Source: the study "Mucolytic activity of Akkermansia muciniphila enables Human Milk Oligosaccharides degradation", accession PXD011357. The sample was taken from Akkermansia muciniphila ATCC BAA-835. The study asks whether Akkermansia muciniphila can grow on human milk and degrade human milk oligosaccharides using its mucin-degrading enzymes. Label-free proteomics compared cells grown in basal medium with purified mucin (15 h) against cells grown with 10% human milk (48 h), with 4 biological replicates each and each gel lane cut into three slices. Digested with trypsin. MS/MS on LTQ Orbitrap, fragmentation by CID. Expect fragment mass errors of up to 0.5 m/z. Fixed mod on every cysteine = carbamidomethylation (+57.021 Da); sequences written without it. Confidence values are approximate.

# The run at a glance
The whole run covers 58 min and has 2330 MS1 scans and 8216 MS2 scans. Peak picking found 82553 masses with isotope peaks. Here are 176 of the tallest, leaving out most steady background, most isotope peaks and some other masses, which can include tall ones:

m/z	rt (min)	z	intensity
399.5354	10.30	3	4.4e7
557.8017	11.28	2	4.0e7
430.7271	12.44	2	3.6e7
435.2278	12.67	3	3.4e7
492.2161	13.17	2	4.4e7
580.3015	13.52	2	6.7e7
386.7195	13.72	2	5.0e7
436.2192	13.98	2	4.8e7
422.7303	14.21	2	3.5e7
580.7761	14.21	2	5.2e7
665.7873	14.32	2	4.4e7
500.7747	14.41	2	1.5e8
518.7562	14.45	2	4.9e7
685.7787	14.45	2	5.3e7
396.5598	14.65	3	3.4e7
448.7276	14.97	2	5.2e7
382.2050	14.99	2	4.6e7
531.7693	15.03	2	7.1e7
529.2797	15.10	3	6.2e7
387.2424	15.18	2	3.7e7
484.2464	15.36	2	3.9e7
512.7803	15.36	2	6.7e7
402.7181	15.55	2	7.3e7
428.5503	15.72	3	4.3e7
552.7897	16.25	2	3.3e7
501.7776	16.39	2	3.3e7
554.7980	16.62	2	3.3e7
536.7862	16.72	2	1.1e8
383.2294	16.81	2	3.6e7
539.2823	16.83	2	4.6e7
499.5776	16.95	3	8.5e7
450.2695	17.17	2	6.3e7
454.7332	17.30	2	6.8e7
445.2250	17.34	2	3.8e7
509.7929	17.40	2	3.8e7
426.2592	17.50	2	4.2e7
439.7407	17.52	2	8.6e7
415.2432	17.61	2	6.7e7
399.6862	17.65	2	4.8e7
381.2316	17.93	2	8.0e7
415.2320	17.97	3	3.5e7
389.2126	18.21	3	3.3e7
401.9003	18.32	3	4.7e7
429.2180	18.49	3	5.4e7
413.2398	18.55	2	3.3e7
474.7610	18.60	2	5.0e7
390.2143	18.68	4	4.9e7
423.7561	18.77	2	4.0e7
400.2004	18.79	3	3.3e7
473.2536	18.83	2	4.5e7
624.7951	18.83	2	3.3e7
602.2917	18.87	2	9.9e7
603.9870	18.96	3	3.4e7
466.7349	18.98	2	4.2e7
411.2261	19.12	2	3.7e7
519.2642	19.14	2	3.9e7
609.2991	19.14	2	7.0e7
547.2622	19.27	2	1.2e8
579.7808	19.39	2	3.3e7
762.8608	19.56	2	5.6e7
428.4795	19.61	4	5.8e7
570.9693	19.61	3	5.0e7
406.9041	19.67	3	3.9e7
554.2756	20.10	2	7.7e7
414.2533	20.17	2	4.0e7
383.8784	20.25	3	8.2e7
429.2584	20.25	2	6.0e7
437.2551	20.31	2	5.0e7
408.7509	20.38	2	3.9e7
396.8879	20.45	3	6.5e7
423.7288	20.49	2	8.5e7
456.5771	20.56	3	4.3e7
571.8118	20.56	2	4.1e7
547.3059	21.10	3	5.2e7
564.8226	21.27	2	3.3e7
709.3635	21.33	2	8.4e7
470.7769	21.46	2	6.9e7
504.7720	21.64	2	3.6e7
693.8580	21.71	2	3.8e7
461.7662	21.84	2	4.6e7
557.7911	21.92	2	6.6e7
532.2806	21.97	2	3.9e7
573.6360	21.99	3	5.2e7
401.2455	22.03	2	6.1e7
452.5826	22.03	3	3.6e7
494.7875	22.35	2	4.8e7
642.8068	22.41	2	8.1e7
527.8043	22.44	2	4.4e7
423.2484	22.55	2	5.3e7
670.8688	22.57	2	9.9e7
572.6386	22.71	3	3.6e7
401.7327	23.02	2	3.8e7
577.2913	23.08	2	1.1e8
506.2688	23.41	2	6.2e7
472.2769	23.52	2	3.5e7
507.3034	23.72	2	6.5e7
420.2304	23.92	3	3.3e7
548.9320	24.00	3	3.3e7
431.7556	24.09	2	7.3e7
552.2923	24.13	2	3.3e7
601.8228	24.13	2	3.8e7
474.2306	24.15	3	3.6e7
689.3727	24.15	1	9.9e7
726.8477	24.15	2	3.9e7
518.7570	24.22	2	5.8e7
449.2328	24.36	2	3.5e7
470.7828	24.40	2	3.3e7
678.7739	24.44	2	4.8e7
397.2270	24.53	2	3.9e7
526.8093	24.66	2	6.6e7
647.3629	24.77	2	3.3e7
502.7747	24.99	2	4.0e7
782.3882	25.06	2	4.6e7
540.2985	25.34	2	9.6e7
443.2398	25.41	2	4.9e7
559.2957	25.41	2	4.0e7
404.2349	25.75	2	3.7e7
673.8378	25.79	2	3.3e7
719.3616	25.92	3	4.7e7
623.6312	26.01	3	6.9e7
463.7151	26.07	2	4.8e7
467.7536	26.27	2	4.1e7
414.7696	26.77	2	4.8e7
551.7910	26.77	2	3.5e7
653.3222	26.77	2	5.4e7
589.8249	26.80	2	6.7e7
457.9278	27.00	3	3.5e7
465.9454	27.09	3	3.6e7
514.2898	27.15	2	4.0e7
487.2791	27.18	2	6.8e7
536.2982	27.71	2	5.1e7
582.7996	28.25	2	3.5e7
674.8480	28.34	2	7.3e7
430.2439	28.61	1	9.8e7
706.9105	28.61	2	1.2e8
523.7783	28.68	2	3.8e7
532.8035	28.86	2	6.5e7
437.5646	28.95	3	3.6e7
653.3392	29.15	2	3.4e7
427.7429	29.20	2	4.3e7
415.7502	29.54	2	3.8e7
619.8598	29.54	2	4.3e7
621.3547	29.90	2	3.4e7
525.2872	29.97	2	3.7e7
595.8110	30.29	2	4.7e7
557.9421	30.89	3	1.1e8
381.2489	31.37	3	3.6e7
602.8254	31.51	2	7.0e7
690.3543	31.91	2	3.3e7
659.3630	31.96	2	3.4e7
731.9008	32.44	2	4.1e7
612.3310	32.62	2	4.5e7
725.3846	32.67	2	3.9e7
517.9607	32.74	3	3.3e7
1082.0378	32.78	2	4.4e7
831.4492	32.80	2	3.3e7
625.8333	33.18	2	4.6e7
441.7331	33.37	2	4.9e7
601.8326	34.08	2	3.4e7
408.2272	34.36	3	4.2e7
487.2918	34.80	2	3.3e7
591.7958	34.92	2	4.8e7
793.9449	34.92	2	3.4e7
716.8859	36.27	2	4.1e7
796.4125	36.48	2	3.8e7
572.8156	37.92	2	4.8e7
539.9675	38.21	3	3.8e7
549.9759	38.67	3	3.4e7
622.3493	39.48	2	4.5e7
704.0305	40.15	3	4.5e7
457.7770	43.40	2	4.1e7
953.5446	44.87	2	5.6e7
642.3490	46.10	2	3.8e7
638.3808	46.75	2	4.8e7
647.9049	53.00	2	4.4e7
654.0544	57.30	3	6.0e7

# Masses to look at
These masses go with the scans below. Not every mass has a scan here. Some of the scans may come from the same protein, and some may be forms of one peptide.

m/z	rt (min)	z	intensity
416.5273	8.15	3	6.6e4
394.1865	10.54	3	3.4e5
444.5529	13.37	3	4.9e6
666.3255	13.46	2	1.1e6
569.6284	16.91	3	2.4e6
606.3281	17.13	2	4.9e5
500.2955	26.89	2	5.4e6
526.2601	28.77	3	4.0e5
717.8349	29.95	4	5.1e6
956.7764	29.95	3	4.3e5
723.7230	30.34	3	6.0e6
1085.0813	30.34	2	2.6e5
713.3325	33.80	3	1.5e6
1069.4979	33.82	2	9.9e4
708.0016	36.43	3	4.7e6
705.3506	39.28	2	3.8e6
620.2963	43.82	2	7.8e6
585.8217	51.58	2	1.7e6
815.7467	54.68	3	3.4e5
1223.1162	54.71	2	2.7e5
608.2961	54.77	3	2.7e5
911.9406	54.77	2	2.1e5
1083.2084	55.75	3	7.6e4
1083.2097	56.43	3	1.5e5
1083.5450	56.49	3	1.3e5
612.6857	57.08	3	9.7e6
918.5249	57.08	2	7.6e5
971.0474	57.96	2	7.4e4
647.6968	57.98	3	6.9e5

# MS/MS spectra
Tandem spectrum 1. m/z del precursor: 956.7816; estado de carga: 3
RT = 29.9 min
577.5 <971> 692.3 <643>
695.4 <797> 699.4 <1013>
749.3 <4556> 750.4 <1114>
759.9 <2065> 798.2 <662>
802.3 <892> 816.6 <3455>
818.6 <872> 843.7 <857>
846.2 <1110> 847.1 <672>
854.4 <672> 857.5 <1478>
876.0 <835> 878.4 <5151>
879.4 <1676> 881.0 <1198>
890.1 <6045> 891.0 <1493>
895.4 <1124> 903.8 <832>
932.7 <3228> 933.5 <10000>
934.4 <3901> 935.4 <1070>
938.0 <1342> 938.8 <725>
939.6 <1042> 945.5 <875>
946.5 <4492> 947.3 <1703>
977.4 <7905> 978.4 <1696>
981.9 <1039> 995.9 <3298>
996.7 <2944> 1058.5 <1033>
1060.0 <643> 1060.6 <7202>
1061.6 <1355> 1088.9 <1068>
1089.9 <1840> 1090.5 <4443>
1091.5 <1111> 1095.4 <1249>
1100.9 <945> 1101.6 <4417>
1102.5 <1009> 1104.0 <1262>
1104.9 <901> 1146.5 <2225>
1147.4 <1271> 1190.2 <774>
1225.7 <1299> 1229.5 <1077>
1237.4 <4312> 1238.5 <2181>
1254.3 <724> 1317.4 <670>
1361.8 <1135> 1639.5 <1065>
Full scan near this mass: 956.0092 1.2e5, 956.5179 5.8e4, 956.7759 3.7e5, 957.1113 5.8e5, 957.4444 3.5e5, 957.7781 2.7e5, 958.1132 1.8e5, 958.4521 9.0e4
Fragment annotation:
577.5 y7
692.3 y8
749.3 y9
878.4 y10
977.4 y11
1090.5 y12
1237.4 y13
1104.0 y21++
933.5 b8
1101.6 b10
1229.5 b11
695.4 b12++
759.9 b13++
816.6 b14++
890.1 b15++
946.5 b16++
995.9 b17++
1060.6 b18++
1088.9 b19++
1146.5 b20++
1190.2 b21++
1225.7 b22++
1254.3 b23++
1361.8 b26++
881.0 b15-H2O++
750.4 y9 isotope
879.4 y10 isotope
934.4 b8 isotope
978.4 y11 isotope
1091.5 y12 isotope
1102.5 b10 isotope
1238.5 y13 isotope
ID: LADCSDRDPAKCELFIVEGDSAGGSAK
Estimated confidence: 99%
Also possible: -

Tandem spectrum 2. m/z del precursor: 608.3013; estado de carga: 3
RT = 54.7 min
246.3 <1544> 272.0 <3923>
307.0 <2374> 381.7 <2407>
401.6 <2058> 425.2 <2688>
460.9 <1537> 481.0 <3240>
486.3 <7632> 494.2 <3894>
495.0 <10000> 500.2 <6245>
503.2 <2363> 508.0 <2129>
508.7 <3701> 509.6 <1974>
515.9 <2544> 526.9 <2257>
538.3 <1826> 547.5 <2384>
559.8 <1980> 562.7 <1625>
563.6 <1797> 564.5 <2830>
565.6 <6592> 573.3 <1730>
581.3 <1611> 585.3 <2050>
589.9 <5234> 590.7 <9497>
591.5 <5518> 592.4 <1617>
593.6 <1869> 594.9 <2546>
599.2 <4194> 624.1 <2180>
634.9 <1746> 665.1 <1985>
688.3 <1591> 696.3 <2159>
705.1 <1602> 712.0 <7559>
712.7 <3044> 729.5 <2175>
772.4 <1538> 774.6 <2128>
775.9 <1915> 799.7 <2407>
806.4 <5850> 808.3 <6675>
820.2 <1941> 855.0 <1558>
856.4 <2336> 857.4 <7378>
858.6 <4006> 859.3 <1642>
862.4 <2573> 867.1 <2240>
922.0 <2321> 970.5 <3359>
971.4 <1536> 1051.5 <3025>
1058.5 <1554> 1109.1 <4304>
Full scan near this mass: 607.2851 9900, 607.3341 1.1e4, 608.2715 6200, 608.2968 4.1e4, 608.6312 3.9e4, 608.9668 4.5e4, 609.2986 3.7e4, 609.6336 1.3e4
Fragment annotation:
272.0 y2
500.2 y4
599.2 y5
508.7 y9++
808.3 b7
526.9 b9++
712.0 b13++
581.3 y5-H2O
696.3 y6-H2O
ID: ADEMFTILMGDVVEPR
Estimated confidence: 90%
Also possible: -

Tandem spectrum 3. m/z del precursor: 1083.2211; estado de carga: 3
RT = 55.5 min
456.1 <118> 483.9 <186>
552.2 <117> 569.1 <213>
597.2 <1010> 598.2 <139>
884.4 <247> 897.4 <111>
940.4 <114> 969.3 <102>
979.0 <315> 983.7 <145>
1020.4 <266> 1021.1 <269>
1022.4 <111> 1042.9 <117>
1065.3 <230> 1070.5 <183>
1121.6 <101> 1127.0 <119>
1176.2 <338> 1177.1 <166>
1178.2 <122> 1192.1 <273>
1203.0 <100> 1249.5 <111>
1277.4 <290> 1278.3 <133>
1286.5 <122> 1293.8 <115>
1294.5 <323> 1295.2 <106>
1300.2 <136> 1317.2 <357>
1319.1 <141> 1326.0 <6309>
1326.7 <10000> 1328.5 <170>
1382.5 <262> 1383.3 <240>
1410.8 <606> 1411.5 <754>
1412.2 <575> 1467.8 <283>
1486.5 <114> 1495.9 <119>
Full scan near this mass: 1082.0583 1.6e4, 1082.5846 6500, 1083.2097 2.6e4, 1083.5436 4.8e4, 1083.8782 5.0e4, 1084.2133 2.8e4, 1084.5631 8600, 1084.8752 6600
Fragment annotation:
1020.4 y18++
1192.1 y21++
1326.0 y24++
1382.5 y25++
1411.5 y26++
1467.8 y27++
979.0 y27+++
597.2 b6
1317.2 y24-H2O++
598.2 b6 isotope
ID: LAELGIPGNMIVSM[+15.9949]DTPLFELVEGEGDKEK
Estimated confidence: 80%
Also possible: LAELGIPGNM[+15.9949]IVSMDTPLFELVEGEGDKEK [10%]

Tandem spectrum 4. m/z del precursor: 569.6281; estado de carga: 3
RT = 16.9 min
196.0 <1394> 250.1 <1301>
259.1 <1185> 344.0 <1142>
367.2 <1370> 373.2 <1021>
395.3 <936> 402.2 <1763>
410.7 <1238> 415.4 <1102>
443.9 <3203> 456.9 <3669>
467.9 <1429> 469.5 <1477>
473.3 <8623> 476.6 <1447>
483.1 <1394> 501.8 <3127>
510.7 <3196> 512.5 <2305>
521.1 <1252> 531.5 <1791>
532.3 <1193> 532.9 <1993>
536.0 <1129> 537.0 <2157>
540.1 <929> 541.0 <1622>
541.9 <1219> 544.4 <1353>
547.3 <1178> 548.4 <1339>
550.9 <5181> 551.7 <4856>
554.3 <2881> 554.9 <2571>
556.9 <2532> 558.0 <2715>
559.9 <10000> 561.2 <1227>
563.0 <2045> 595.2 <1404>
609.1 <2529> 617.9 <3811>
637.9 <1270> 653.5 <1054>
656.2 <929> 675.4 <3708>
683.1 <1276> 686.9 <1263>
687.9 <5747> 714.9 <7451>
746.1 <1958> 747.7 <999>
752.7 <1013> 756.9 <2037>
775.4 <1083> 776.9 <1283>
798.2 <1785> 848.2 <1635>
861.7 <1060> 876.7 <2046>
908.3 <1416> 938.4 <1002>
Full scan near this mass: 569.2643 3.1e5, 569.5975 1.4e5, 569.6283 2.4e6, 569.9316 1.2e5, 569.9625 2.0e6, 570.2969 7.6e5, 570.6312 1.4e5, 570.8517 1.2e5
Fragment annotation:
402.2 y3
473.3 y4
510.7 b8++
617.9 b10++
653.5 b11++
501.8 b8-H2O++
ID: KKEEYVQDDVALNR
Estimated confidence: 75%
Also possible: none of these [25%]

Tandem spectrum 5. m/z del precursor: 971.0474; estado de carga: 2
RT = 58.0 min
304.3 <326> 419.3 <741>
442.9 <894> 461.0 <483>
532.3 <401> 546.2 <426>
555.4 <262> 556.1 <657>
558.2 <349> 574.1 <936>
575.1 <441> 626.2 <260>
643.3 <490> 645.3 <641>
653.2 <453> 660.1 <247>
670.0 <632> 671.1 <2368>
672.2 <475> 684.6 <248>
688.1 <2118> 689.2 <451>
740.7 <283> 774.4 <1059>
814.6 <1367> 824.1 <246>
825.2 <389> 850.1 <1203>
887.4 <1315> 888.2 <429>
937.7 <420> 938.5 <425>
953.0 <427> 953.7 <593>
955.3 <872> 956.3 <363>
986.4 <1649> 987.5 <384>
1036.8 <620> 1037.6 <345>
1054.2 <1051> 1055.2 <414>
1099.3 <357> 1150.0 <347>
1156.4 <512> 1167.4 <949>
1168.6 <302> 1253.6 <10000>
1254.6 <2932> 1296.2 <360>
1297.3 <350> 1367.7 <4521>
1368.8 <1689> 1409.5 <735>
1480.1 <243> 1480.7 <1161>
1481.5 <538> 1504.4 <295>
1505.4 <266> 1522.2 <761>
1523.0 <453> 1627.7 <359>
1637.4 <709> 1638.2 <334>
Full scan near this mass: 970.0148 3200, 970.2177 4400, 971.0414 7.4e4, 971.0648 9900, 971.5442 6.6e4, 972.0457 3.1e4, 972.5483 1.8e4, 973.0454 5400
Fragment annotation:
419.3 y3
532.3 y4
645.3 y5
774.4 y6
887.4 y7
986.4 y8
1156.4 y10
1253.6 y11
1367.7 y12
1480.7 y13
1627.7 y14
814.6 y14++
850.1 y15++
461.0 b4
574.1 b5
688.1 b6
955.3 b9
1054.2 b10
1167.4 b11
1409.5 b13
442.9 b4-H2O
556.1 b5-H2O
671.1 b6-NH3
825.2 b8-NH3
546.2 a5
660.1 a6
575.1 b5 isotope
672.2 b6-NH3 isotope
689.2 b6 isotope
888.2 y7 isotope
956.3 b9 isotope
987.5 y8 isotope
1055.2 b10 isotope
1168.6 b11 isotope
1254.6 y11 isotope
1368.8 y12 isotope
1481.5 y13 isotope
ID: ELAFLNPGLVIELIDER
Estimated confidence: 90%
Also possible: -

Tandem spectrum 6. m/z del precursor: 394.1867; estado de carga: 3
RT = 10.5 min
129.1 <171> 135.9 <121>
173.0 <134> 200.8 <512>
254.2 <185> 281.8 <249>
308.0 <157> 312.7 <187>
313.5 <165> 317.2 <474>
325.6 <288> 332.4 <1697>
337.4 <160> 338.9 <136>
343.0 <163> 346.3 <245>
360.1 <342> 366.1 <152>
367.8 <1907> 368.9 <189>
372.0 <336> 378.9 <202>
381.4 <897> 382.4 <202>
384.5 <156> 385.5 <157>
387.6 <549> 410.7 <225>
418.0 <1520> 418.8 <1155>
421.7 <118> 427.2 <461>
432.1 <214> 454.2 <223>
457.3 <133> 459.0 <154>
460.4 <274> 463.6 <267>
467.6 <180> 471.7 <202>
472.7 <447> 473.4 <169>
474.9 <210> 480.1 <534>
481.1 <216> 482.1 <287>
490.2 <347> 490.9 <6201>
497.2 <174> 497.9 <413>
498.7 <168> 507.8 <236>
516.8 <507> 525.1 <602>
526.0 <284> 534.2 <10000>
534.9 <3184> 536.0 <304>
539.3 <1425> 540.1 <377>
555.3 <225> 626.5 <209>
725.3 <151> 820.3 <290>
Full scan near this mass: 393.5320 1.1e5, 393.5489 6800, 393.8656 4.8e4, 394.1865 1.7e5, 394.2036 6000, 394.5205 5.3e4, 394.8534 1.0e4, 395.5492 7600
Fragment annotation:
281.8 y4++
346.3 y5++
820.3 y6
410.7 y6++
490.9 y7++
534.2 y8++
490.2 b4
ID: ISCEEMQKR
Estimated confidence: 75%
Also possible: none of these [25%]

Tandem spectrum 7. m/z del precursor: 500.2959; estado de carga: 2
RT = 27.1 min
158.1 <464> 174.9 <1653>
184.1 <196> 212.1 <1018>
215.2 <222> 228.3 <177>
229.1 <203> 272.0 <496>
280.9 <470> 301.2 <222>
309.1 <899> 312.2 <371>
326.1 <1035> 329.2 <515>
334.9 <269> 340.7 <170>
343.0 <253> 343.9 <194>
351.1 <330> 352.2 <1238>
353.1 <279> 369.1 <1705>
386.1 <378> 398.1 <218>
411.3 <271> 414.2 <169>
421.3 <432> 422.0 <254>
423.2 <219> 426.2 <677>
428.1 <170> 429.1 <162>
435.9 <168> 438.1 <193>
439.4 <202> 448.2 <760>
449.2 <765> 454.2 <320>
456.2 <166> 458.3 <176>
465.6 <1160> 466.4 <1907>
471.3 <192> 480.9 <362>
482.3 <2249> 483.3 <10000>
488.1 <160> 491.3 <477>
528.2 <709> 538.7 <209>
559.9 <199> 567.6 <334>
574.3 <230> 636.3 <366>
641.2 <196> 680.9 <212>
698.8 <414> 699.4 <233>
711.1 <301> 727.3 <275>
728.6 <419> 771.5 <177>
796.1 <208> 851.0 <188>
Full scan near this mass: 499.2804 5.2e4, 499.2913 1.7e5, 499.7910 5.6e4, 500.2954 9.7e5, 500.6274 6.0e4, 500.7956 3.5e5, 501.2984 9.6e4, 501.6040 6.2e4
Fragment annotation:
301.2 y3
528.2 y6
272.0 b3
699.4 b8
ID: SALSIGGLPGK
Estimated confidence: 90%
Also possible: -

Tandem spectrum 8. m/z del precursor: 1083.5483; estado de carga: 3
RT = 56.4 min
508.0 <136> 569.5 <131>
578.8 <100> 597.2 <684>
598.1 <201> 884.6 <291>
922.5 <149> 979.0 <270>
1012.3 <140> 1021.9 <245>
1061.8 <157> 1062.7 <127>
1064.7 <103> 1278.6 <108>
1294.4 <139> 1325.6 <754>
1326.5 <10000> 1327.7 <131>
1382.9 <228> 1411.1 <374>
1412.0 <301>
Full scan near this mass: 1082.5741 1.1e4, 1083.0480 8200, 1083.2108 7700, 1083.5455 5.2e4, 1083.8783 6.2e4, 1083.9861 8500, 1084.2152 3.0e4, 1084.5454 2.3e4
Fragment annotation:
1326.5 y24++
884.6 y24+++
1382.9 y25++
1411.1 y26++
979.0 y27+++
1021.9 y28+++
597.2 b6
598.1 b6 isotope
ID: LAELGIPGNM[+15.9949]IVSMDTPLFELVEGEGDKEK selected as M+1
Estimated confidence: 30%
Also possible: LAELGIP[+15.9949]GNMIVSMDTPLFELVEGEGDKEK selected as M+1 [10%]; LAELGIPGNMIVSM[+15.9949]DTPLFELVEGEGDKEK selected as M+1 [10%]; none of these [50%]

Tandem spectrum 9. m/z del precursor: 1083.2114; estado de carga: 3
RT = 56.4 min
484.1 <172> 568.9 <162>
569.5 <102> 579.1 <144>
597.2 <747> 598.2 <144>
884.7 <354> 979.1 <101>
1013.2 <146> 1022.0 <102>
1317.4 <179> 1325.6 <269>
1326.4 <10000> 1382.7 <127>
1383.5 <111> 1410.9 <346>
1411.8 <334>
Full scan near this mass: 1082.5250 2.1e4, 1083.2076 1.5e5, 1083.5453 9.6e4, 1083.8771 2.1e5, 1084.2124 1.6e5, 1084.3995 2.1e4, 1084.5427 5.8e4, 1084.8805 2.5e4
Fragment annotation:
1326.4 y24++
884.7 y24+++
1410.9 y26++
ID: LAELGIPGNMIVSM[+15.9949]DTPLFELVEGEGDKEK
Estimated confidence: 30%
Also possible: LAELGIPGNM[+15.9949]IVSMDTPLFELVEGEGDKEK [25%]; none of these [45%]

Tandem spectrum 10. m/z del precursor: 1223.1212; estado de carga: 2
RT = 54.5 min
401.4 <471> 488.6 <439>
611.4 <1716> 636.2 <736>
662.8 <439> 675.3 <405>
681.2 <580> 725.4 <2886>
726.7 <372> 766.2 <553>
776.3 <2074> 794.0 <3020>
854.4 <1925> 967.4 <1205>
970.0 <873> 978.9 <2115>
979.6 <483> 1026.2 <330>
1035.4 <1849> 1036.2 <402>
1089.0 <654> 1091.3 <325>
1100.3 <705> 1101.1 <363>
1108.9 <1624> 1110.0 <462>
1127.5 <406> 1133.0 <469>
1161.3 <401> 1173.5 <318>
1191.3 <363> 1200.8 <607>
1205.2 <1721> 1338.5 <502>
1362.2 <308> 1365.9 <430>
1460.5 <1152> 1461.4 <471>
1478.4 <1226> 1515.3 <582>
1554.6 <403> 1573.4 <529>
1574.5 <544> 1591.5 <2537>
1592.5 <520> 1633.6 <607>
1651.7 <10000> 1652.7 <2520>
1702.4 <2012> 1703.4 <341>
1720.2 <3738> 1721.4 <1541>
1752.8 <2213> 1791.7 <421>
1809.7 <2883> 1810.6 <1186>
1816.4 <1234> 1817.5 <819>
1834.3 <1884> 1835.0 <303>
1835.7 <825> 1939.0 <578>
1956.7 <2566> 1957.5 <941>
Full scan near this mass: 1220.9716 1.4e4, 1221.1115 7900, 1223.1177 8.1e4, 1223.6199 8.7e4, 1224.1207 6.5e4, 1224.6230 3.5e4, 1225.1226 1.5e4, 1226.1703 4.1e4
Fragment annotation:
611.4 y5
725.4 y6
854.4 y7
967.4 y8
1338.5 y11
1554.6 y13
1651.7 y14
1752.8 y15
1809.7 y16
1956.7 y17
978.9 y17++
1035.4 y18++
1108.9 y19++
636.2 b5
794.0 b7
1478.4 b13
1591.5 b14
1835.0 b16
1633.6 y14-H2O
1791.7 y16-H2O
1939.0 y17-H2O
970.0 y17-H2O++
675.3 b6-H2O
776.3 b7-H2O
1460.5 b13-H2O
766.2 a7
1461.4 b13-H2O isotope
1592.5 b14 isotope
1652.7 y14 isotope
1810.6 y16 isotope
1957.5 y17 isotope
ID: DLFIFGTPSEEELLENPLPER
Estimated confidence: 99%
Also possible: -

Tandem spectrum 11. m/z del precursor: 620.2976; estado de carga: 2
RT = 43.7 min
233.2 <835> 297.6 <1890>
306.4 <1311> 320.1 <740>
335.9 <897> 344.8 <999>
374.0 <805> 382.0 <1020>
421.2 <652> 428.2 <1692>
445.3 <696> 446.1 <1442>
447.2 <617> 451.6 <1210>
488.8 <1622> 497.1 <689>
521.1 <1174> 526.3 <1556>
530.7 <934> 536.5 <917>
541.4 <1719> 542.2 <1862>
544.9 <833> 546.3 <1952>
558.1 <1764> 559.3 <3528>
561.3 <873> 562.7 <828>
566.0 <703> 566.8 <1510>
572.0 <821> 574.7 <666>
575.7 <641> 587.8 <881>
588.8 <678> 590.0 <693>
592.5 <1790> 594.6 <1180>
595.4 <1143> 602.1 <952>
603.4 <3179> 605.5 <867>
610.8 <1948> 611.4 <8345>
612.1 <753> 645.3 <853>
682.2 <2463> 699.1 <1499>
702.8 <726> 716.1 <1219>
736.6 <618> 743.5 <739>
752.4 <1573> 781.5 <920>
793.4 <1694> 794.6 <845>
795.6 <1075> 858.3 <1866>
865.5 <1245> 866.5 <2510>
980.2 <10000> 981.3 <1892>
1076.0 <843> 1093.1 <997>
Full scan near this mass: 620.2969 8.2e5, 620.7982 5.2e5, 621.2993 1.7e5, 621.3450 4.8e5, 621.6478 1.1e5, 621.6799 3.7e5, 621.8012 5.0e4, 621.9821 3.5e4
Fragment annotation:
682.2 y5
866.5 y7
980.2 y8
374.0 b3
445.3 b4
558.1 b5
645.3 b6
611.4 precursor-H2O++
981.3 y8 isotope
ID: CVNALSDWFK
Estimated confidence: 99%
Also possible: -

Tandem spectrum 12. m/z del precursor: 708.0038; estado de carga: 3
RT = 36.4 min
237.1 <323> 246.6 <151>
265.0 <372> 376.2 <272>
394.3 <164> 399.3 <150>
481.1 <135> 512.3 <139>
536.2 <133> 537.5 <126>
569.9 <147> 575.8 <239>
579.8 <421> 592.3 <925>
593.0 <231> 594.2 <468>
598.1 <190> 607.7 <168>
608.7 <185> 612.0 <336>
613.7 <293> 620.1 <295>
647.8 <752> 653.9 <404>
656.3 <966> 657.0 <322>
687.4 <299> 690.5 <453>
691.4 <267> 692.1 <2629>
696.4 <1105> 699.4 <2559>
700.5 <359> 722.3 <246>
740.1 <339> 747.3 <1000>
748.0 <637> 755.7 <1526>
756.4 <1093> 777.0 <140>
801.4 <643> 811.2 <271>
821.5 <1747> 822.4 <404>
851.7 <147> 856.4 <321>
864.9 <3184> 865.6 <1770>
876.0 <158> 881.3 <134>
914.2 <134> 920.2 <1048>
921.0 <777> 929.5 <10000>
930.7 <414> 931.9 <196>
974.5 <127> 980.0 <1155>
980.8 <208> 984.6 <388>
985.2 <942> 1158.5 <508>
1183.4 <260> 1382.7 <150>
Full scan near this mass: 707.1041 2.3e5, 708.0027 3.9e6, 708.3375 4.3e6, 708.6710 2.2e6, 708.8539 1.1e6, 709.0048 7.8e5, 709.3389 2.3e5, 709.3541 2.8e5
Fragment annotation:
592.3 y11++
656.3 y12++
755.7 y14++
821.5 y15++
864.9 y16++
929.5 y17++
620.1 y17+++
980.0 y18++
653.9 y18+++
265.0 b2
811.2 b7
594.2 b5-H2O
237.1 a2
692.1 y13++ or b13++
747.3 y14-H2O++ or y14-NH3++
ID: YTESMQAQGGSLEDLLSHR
Estimated confidence: 99%
Also possible: -

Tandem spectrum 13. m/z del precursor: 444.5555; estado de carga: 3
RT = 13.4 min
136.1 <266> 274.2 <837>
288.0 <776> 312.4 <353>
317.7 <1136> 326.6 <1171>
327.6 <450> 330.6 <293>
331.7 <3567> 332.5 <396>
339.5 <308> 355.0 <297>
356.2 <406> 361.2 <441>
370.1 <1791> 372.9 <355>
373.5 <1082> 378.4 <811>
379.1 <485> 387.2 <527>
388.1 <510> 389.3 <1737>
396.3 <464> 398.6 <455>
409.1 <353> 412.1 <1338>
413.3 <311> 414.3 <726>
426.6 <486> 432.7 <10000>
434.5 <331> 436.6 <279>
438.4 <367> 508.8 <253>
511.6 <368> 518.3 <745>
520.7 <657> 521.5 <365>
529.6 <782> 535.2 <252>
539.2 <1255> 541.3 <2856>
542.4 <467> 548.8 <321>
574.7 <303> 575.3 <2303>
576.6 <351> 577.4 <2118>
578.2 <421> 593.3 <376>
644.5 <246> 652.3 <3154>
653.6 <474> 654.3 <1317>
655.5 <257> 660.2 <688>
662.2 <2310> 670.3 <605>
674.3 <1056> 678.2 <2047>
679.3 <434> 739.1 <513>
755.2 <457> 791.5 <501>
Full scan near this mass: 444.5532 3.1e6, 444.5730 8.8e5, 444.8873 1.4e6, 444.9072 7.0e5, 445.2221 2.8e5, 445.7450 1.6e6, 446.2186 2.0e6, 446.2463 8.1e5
Fragment annotation:
274.2 y2
389.3 y3
518.3 y4
575.3 y5
662.2 y6
331.7 y6++
670.3 b6
356.2 b3-NH3
539.2 b5-H2O
652.3 b6-H2O
370.1 b7-H2O++
ID: EKDPSLSGEDVR
Estimated confidence: 99%
Also possible: -

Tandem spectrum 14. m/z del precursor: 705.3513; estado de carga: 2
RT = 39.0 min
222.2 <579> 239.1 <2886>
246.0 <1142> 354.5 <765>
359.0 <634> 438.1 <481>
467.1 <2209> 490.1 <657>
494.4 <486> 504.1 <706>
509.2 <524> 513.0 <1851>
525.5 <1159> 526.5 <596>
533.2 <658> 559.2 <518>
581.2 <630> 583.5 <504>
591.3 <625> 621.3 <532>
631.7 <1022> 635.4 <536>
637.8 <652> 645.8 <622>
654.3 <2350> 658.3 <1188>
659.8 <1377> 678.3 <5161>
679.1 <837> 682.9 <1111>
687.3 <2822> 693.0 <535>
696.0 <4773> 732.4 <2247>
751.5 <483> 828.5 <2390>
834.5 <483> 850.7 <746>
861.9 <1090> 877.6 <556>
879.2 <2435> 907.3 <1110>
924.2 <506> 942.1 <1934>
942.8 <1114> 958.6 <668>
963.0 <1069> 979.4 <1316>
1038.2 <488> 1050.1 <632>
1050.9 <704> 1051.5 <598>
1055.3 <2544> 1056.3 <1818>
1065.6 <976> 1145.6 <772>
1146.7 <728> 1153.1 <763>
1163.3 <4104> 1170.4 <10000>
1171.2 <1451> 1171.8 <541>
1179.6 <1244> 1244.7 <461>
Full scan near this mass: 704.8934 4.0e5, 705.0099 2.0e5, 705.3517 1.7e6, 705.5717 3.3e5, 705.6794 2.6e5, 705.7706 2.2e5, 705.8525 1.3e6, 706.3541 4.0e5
Fragment annotation:
246.0 y2
635.4 y5
732.4 y6
879.2 y7
1065.6 y9
1179.6 y10
678.3 b6
1051.5 b9
696.0 precursor-H2O++
ID: ETNGEFPEFLVK
Estimated confidence: 99%
Also possible: -

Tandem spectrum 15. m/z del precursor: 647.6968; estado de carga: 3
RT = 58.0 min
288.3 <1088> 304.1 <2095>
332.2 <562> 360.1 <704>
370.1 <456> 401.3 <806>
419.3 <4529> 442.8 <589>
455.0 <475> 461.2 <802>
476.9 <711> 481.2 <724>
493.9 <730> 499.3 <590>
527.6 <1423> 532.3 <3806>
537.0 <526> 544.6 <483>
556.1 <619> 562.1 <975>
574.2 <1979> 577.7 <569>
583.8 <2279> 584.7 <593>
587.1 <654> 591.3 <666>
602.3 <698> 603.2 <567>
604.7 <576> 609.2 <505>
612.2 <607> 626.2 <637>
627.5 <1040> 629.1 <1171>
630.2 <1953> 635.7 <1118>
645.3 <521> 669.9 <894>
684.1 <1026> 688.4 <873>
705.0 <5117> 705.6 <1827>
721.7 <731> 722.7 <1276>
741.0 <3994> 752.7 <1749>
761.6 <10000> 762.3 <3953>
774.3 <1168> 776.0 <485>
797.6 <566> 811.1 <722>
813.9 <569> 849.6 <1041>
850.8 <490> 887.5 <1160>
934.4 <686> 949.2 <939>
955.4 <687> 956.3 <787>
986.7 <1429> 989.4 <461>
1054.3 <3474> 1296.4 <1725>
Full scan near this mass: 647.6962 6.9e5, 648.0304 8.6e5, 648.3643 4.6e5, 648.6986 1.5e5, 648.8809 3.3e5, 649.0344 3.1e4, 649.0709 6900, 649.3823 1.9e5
The same neutral mass as scan 5, in a different charge state and at about the same time. Shared peaks include scan 5's b9, b10, y3, y4, y5, y6, y7 and y8.
Fragment annotation:
304.1 y2
419.3 y3
532.3 y4
645.3 y5
774.3 y6
887.5 y7
986.7 y8
493.9 y8++
627.5 y11++
684.1 y12++
741.0 y13++
461.2 b4
574.2 b5
688.4 b6
955.4 b9
1054.3 b10
527.6 b10++
705.6 b13++
761.6 b14++
ID: ELAFLNPGLVIELIDER
Estimated confidence: 99%
Also possible: -

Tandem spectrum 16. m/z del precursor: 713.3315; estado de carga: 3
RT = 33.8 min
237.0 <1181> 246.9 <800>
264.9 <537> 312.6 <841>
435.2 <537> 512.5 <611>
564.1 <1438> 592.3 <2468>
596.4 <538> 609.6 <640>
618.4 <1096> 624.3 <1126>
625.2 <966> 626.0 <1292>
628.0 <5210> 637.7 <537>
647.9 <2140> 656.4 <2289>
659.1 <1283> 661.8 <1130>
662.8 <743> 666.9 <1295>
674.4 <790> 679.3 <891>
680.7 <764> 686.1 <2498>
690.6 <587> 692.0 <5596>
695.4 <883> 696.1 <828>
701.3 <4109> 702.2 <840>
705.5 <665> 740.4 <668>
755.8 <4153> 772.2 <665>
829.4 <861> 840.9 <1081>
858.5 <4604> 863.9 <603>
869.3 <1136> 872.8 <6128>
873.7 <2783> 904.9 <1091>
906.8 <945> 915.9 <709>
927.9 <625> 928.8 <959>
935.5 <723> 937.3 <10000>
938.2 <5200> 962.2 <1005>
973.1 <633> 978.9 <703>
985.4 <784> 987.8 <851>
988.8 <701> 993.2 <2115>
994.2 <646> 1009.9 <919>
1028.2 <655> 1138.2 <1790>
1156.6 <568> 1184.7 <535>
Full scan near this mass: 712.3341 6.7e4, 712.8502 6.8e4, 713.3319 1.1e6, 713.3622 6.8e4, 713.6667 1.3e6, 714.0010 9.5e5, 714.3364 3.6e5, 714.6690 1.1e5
Against scan 12, the neutral mass is about 15.98 Da heavier. The peaks in common include that scan's b2, y11++, y12++ and y14++. Shifted by that mass, divided by the ion's charge: scan 12's y15++ to 829.4, y16++ to 872.8, y17++ to 937.3, y18++ to 987.8, y18+++ to 659.1.
Fragment annotation:
740.4 y6
869.3 y7
435.2 y7++
564.1 y10++
592.3 y11++
656.4 y12++
692.0 y13++
755.8 y14++
829.4 y15++
872.8 y16++
937.3 y17++
987.8 y18++
659.1 y18+++
264.9 b2
628.0 b5
863.9 y16-H2O++
978.9 y18-H2O++
246.9 b2-H2O
1138.2 b11-H2O
904.9 b17-H2O++
237.0 a2
ID: YTESM[+15.9949]QAQGGSLEDLLSHR
Estimated confidence: 99%
Also possible: -

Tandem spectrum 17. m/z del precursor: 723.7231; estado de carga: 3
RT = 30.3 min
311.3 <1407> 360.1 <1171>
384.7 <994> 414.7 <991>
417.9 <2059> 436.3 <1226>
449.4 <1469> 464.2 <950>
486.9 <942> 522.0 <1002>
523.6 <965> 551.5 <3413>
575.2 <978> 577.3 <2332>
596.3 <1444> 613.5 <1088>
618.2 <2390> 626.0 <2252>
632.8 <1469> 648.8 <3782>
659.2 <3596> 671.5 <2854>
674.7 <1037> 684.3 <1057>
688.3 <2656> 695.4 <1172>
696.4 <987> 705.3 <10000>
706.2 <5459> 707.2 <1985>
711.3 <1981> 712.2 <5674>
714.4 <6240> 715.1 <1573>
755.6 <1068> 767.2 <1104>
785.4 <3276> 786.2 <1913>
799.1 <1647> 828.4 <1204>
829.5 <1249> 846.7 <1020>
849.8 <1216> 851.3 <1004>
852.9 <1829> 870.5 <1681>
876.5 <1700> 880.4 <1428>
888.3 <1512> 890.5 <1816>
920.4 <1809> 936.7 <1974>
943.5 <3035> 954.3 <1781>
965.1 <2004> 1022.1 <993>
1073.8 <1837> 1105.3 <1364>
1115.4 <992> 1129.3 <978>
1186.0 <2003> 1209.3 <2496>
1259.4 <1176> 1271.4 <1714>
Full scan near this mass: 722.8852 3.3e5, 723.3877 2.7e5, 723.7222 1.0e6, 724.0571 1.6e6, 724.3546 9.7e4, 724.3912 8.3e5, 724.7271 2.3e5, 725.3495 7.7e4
Fragment annotation:
618.2 y6
414.7 y8++
943.5 y9
870.5 b8
671.5 b12++
828.4 y8 or y15++
876.5 b16++ or y16-H2O++
ID: QLGTNKEVINEDPISISGVR
Estimated confidence: 90%
Also possible: -

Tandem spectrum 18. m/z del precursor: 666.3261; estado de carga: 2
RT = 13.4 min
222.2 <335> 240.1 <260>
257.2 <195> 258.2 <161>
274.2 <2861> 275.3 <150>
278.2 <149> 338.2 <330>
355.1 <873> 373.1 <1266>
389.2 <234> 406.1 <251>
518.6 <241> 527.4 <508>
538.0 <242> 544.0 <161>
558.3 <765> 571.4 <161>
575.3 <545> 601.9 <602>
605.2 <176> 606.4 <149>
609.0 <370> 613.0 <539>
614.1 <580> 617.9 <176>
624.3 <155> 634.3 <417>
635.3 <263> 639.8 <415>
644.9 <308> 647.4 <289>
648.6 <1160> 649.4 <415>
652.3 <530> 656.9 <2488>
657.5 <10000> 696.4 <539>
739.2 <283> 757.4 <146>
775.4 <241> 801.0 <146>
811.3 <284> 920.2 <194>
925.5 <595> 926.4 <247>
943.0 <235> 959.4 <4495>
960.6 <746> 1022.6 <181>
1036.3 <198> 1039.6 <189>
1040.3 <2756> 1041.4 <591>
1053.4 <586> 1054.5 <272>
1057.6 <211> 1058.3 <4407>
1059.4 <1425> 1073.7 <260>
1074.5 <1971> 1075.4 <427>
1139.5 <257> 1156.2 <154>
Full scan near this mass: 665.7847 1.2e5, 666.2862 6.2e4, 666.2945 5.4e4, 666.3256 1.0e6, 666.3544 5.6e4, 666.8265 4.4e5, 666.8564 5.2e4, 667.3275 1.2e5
Same neutral mass as scan 13, in a different charge state and at about the same time. The peaks in common include scan 13's y2, y3 and y5.
Fragment annotation:
274.2 y2
389.2 y3
575.3 y5
775.4 y7
959.4 y9
1074.5 y10
601.9 y11++
373.1 b3
1058.3 b10
240.1 b2-H2O
355.1 b3-H2O
652.3 b6-H2O
925.5 b9-H2O
1040.3 b10-H2O
1139.5 b11-H2O
657.5 precursor-H2O++
960.6 y9 isotope
1059.4 b10 isotope
1075.4 y10 isotope
ID: EKDPSLSGEDVR
Estimated confidence: 99%
Also possible: -

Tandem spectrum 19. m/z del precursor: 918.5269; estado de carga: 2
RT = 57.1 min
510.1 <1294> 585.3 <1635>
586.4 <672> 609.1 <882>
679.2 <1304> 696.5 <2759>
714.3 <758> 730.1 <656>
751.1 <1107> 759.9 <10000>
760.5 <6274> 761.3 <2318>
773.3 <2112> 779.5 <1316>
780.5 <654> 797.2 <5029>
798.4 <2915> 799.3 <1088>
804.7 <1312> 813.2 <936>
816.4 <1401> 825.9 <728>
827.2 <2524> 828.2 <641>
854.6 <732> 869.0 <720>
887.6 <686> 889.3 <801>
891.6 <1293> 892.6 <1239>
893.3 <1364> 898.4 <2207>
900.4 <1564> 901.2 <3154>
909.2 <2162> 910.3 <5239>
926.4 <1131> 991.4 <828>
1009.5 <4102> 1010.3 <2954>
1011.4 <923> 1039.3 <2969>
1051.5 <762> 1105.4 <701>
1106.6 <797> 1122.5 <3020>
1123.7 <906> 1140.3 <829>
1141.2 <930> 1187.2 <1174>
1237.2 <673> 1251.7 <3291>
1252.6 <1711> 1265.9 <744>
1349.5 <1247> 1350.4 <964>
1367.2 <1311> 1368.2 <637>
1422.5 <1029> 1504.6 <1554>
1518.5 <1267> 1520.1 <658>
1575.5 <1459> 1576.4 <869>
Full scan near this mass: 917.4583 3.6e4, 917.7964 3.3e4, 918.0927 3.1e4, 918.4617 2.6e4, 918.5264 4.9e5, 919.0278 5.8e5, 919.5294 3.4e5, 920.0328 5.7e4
Fragment annotation:
797.2 y8
910.3 y9
1009.5 y10
1122.5 y11
1251.7 y12
1518.5 y15
759.9 y15++
816.4 y16++
585.3 b6
714.3 b7
827.2 b8
926.4 b9
1039.3 b10
1140.3 b11
1504.6 b14
679.2 y7-NH3
893.3 y9-NH3
991.4 y10-H2O
1105.4 y11-NH3
1349.5 b13-H2O
898.4 a9
909.2 precursor-H2O++
586.4 b6 isotope
828.2 b8 isotope
1252.6 y12 isotope
ID: FGIPAVELVLTNLHAGGK
Estimated confidence: 99%
Also possible: -

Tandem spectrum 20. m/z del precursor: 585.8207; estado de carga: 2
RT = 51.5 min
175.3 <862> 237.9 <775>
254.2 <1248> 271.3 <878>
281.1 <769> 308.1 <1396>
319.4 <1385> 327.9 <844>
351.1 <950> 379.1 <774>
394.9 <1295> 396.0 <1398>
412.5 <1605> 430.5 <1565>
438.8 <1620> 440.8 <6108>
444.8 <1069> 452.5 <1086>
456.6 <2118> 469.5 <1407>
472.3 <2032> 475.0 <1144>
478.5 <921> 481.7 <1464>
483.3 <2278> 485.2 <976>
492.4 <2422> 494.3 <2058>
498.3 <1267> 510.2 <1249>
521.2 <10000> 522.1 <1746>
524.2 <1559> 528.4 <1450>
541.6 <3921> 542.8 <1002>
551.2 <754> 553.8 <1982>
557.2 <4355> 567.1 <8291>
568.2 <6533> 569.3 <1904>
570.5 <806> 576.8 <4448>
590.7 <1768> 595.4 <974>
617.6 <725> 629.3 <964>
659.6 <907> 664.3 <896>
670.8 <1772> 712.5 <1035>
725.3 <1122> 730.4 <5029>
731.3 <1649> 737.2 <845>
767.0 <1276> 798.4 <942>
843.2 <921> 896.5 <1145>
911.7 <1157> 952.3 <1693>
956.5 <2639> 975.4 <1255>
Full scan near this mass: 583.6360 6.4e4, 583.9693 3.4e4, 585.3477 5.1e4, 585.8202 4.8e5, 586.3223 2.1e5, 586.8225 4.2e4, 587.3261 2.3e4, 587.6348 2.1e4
Fragment annotation:
175.3 y1
629.3 y4
730.4 y5
843.2 y6
956.5 y7
576.8 precursor-H2O++
731.3 y5 isotope
ID: TLLLTFFCR
Estimated confidence: 80%
Also possible: none of these [20%]

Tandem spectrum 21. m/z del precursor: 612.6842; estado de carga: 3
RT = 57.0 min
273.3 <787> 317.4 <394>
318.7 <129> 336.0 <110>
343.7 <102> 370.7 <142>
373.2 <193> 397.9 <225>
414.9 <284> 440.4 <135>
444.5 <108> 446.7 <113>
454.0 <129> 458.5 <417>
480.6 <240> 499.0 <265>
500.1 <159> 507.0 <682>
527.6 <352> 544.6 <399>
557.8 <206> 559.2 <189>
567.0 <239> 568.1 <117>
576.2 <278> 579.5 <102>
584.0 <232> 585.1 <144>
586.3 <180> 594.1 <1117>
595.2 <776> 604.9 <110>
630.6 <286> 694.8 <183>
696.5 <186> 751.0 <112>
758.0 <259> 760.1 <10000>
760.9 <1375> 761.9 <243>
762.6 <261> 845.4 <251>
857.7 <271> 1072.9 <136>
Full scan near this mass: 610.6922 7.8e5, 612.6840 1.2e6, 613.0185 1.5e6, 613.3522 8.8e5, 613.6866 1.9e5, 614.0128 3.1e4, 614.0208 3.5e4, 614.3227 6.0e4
Fragment annotation:
760.1 y15++
ID: FGIPAVELVLTNLHAGGK
Estimated confidence: 90%
Also possible: -

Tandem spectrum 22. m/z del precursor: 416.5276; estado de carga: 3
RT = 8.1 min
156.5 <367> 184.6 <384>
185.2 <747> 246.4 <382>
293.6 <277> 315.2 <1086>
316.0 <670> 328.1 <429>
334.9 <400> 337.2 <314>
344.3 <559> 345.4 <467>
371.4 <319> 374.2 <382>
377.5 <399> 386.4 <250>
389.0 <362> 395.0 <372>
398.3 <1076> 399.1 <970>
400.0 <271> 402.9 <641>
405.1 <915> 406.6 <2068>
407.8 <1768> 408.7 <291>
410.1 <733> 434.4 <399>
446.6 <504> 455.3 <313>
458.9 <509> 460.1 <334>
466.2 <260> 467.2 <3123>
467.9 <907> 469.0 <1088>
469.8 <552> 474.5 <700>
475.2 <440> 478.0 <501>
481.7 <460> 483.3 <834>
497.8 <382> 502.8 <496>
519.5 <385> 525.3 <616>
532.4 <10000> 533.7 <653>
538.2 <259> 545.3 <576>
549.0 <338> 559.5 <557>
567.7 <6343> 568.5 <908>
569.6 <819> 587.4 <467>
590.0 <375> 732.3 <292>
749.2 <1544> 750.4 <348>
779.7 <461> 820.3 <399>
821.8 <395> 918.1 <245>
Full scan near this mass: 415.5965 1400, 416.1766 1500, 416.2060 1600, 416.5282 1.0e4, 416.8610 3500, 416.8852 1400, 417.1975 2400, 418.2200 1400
Fragment annotation:
315.2 y3
293.6 y5++
532.4 y9++
567.7 y10++
185.2 b2
467.2 b8++
ID: LADCSDRDPAK
Estimated confidence: 99%
Also possible: -

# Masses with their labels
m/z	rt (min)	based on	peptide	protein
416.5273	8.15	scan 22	LADCSDRDPAK	gyrB
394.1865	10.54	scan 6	ISCEEMQKR (uncertain)	Metal dependent phosphohydrolase (B2UMF8), if the peptide is right
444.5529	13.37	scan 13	EKDPSLSGEDVR	gyrB
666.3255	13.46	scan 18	EKDPSLSGEDVR	gyrB
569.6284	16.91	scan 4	KKEEYVQDDVALNR (uncertain)	gyrB, if the peptide is right
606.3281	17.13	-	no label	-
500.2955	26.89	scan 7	SALSIGGLPGK	gyrB
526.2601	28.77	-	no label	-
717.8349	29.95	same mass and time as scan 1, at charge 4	LADCSDRDPAKCELFIVEGDSAGGSAK	gyrB
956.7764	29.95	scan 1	LADCSDRDPAKCELFIVEGDSAGGSAK	gyrB
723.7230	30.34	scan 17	QLGTNKEVINEDPISISGVR	gyrB
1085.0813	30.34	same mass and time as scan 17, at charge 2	QLGTNKEVINEDPISISGVR	gyrB
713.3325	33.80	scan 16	YTESM[+15.9949]QAQGGSLEDLLSHR	gyrB
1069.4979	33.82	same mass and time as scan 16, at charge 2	YTESM[+15.9949]QAQGGSLEDLLSHR	gyrB
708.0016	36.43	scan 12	YTESMQAQGGSLEDLLSHR	gyrB
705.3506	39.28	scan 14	ETNGEFPEFLVK	gyrB
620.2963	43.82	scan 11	CVNALSDWFK	gyrB
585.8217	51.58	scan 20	TLLLTFFCR (uncertain)	gyrB, if the peptide is right
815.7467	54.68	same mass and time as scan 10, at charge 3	DLFIFGTPSEEELLENPLPER	gyrB
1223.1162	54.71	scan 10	DLFIFGTPSEEELLENPLPER	gyrB
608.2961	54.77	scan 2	ADEMFTILMGDVVEPR	gyrB
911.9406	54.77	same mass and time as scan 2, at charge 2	ADEMFTILMGDVVEPR	gyrB
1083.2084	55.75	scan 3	LAELGIPGNMIVSM[+15.9949]DTPLFELVEGEGDKEK (site uncertain)	gyrB
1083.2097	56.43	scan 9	LAELGIPGNMIVSM[+15.9949]DTPLFELVEGEGDKEK (only a guess)	gyrB, if the peptide is right
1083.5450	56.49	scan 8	LAELGIPGNM[+15.9949]IVSMDTPLFELVEGEGDKEK selected as M+1 (only a guess)	gyrB, if the peptide is right
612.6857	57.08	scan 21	FGIPAVELVLTNLHAGGK	gyrB
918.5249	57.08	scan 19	FGIPAVELVLTNLHAGGK	gyrB
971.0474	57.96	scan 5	ELAFLNPGLVIELIDER	gyrB
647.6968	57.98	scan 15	ELAFLNPGLVIELIDER	gyrB

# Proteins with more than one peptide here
- Scans 1, 2, 3, 5, 7, 10, 11, 12, 13, 14, 15, 16, 17, 18, 19, 21 and 22: 13 peptides of DNA gyrase subunit B (gyrB, B2URM5). These scans cover residues 101-118, 137-146, 210-226, 247-266, 336-347, 426-463, 627-657, 684-704, 729-758 and 821-836 of its 852 residues. Scans 4, 8, 9 and 20 may belong here too.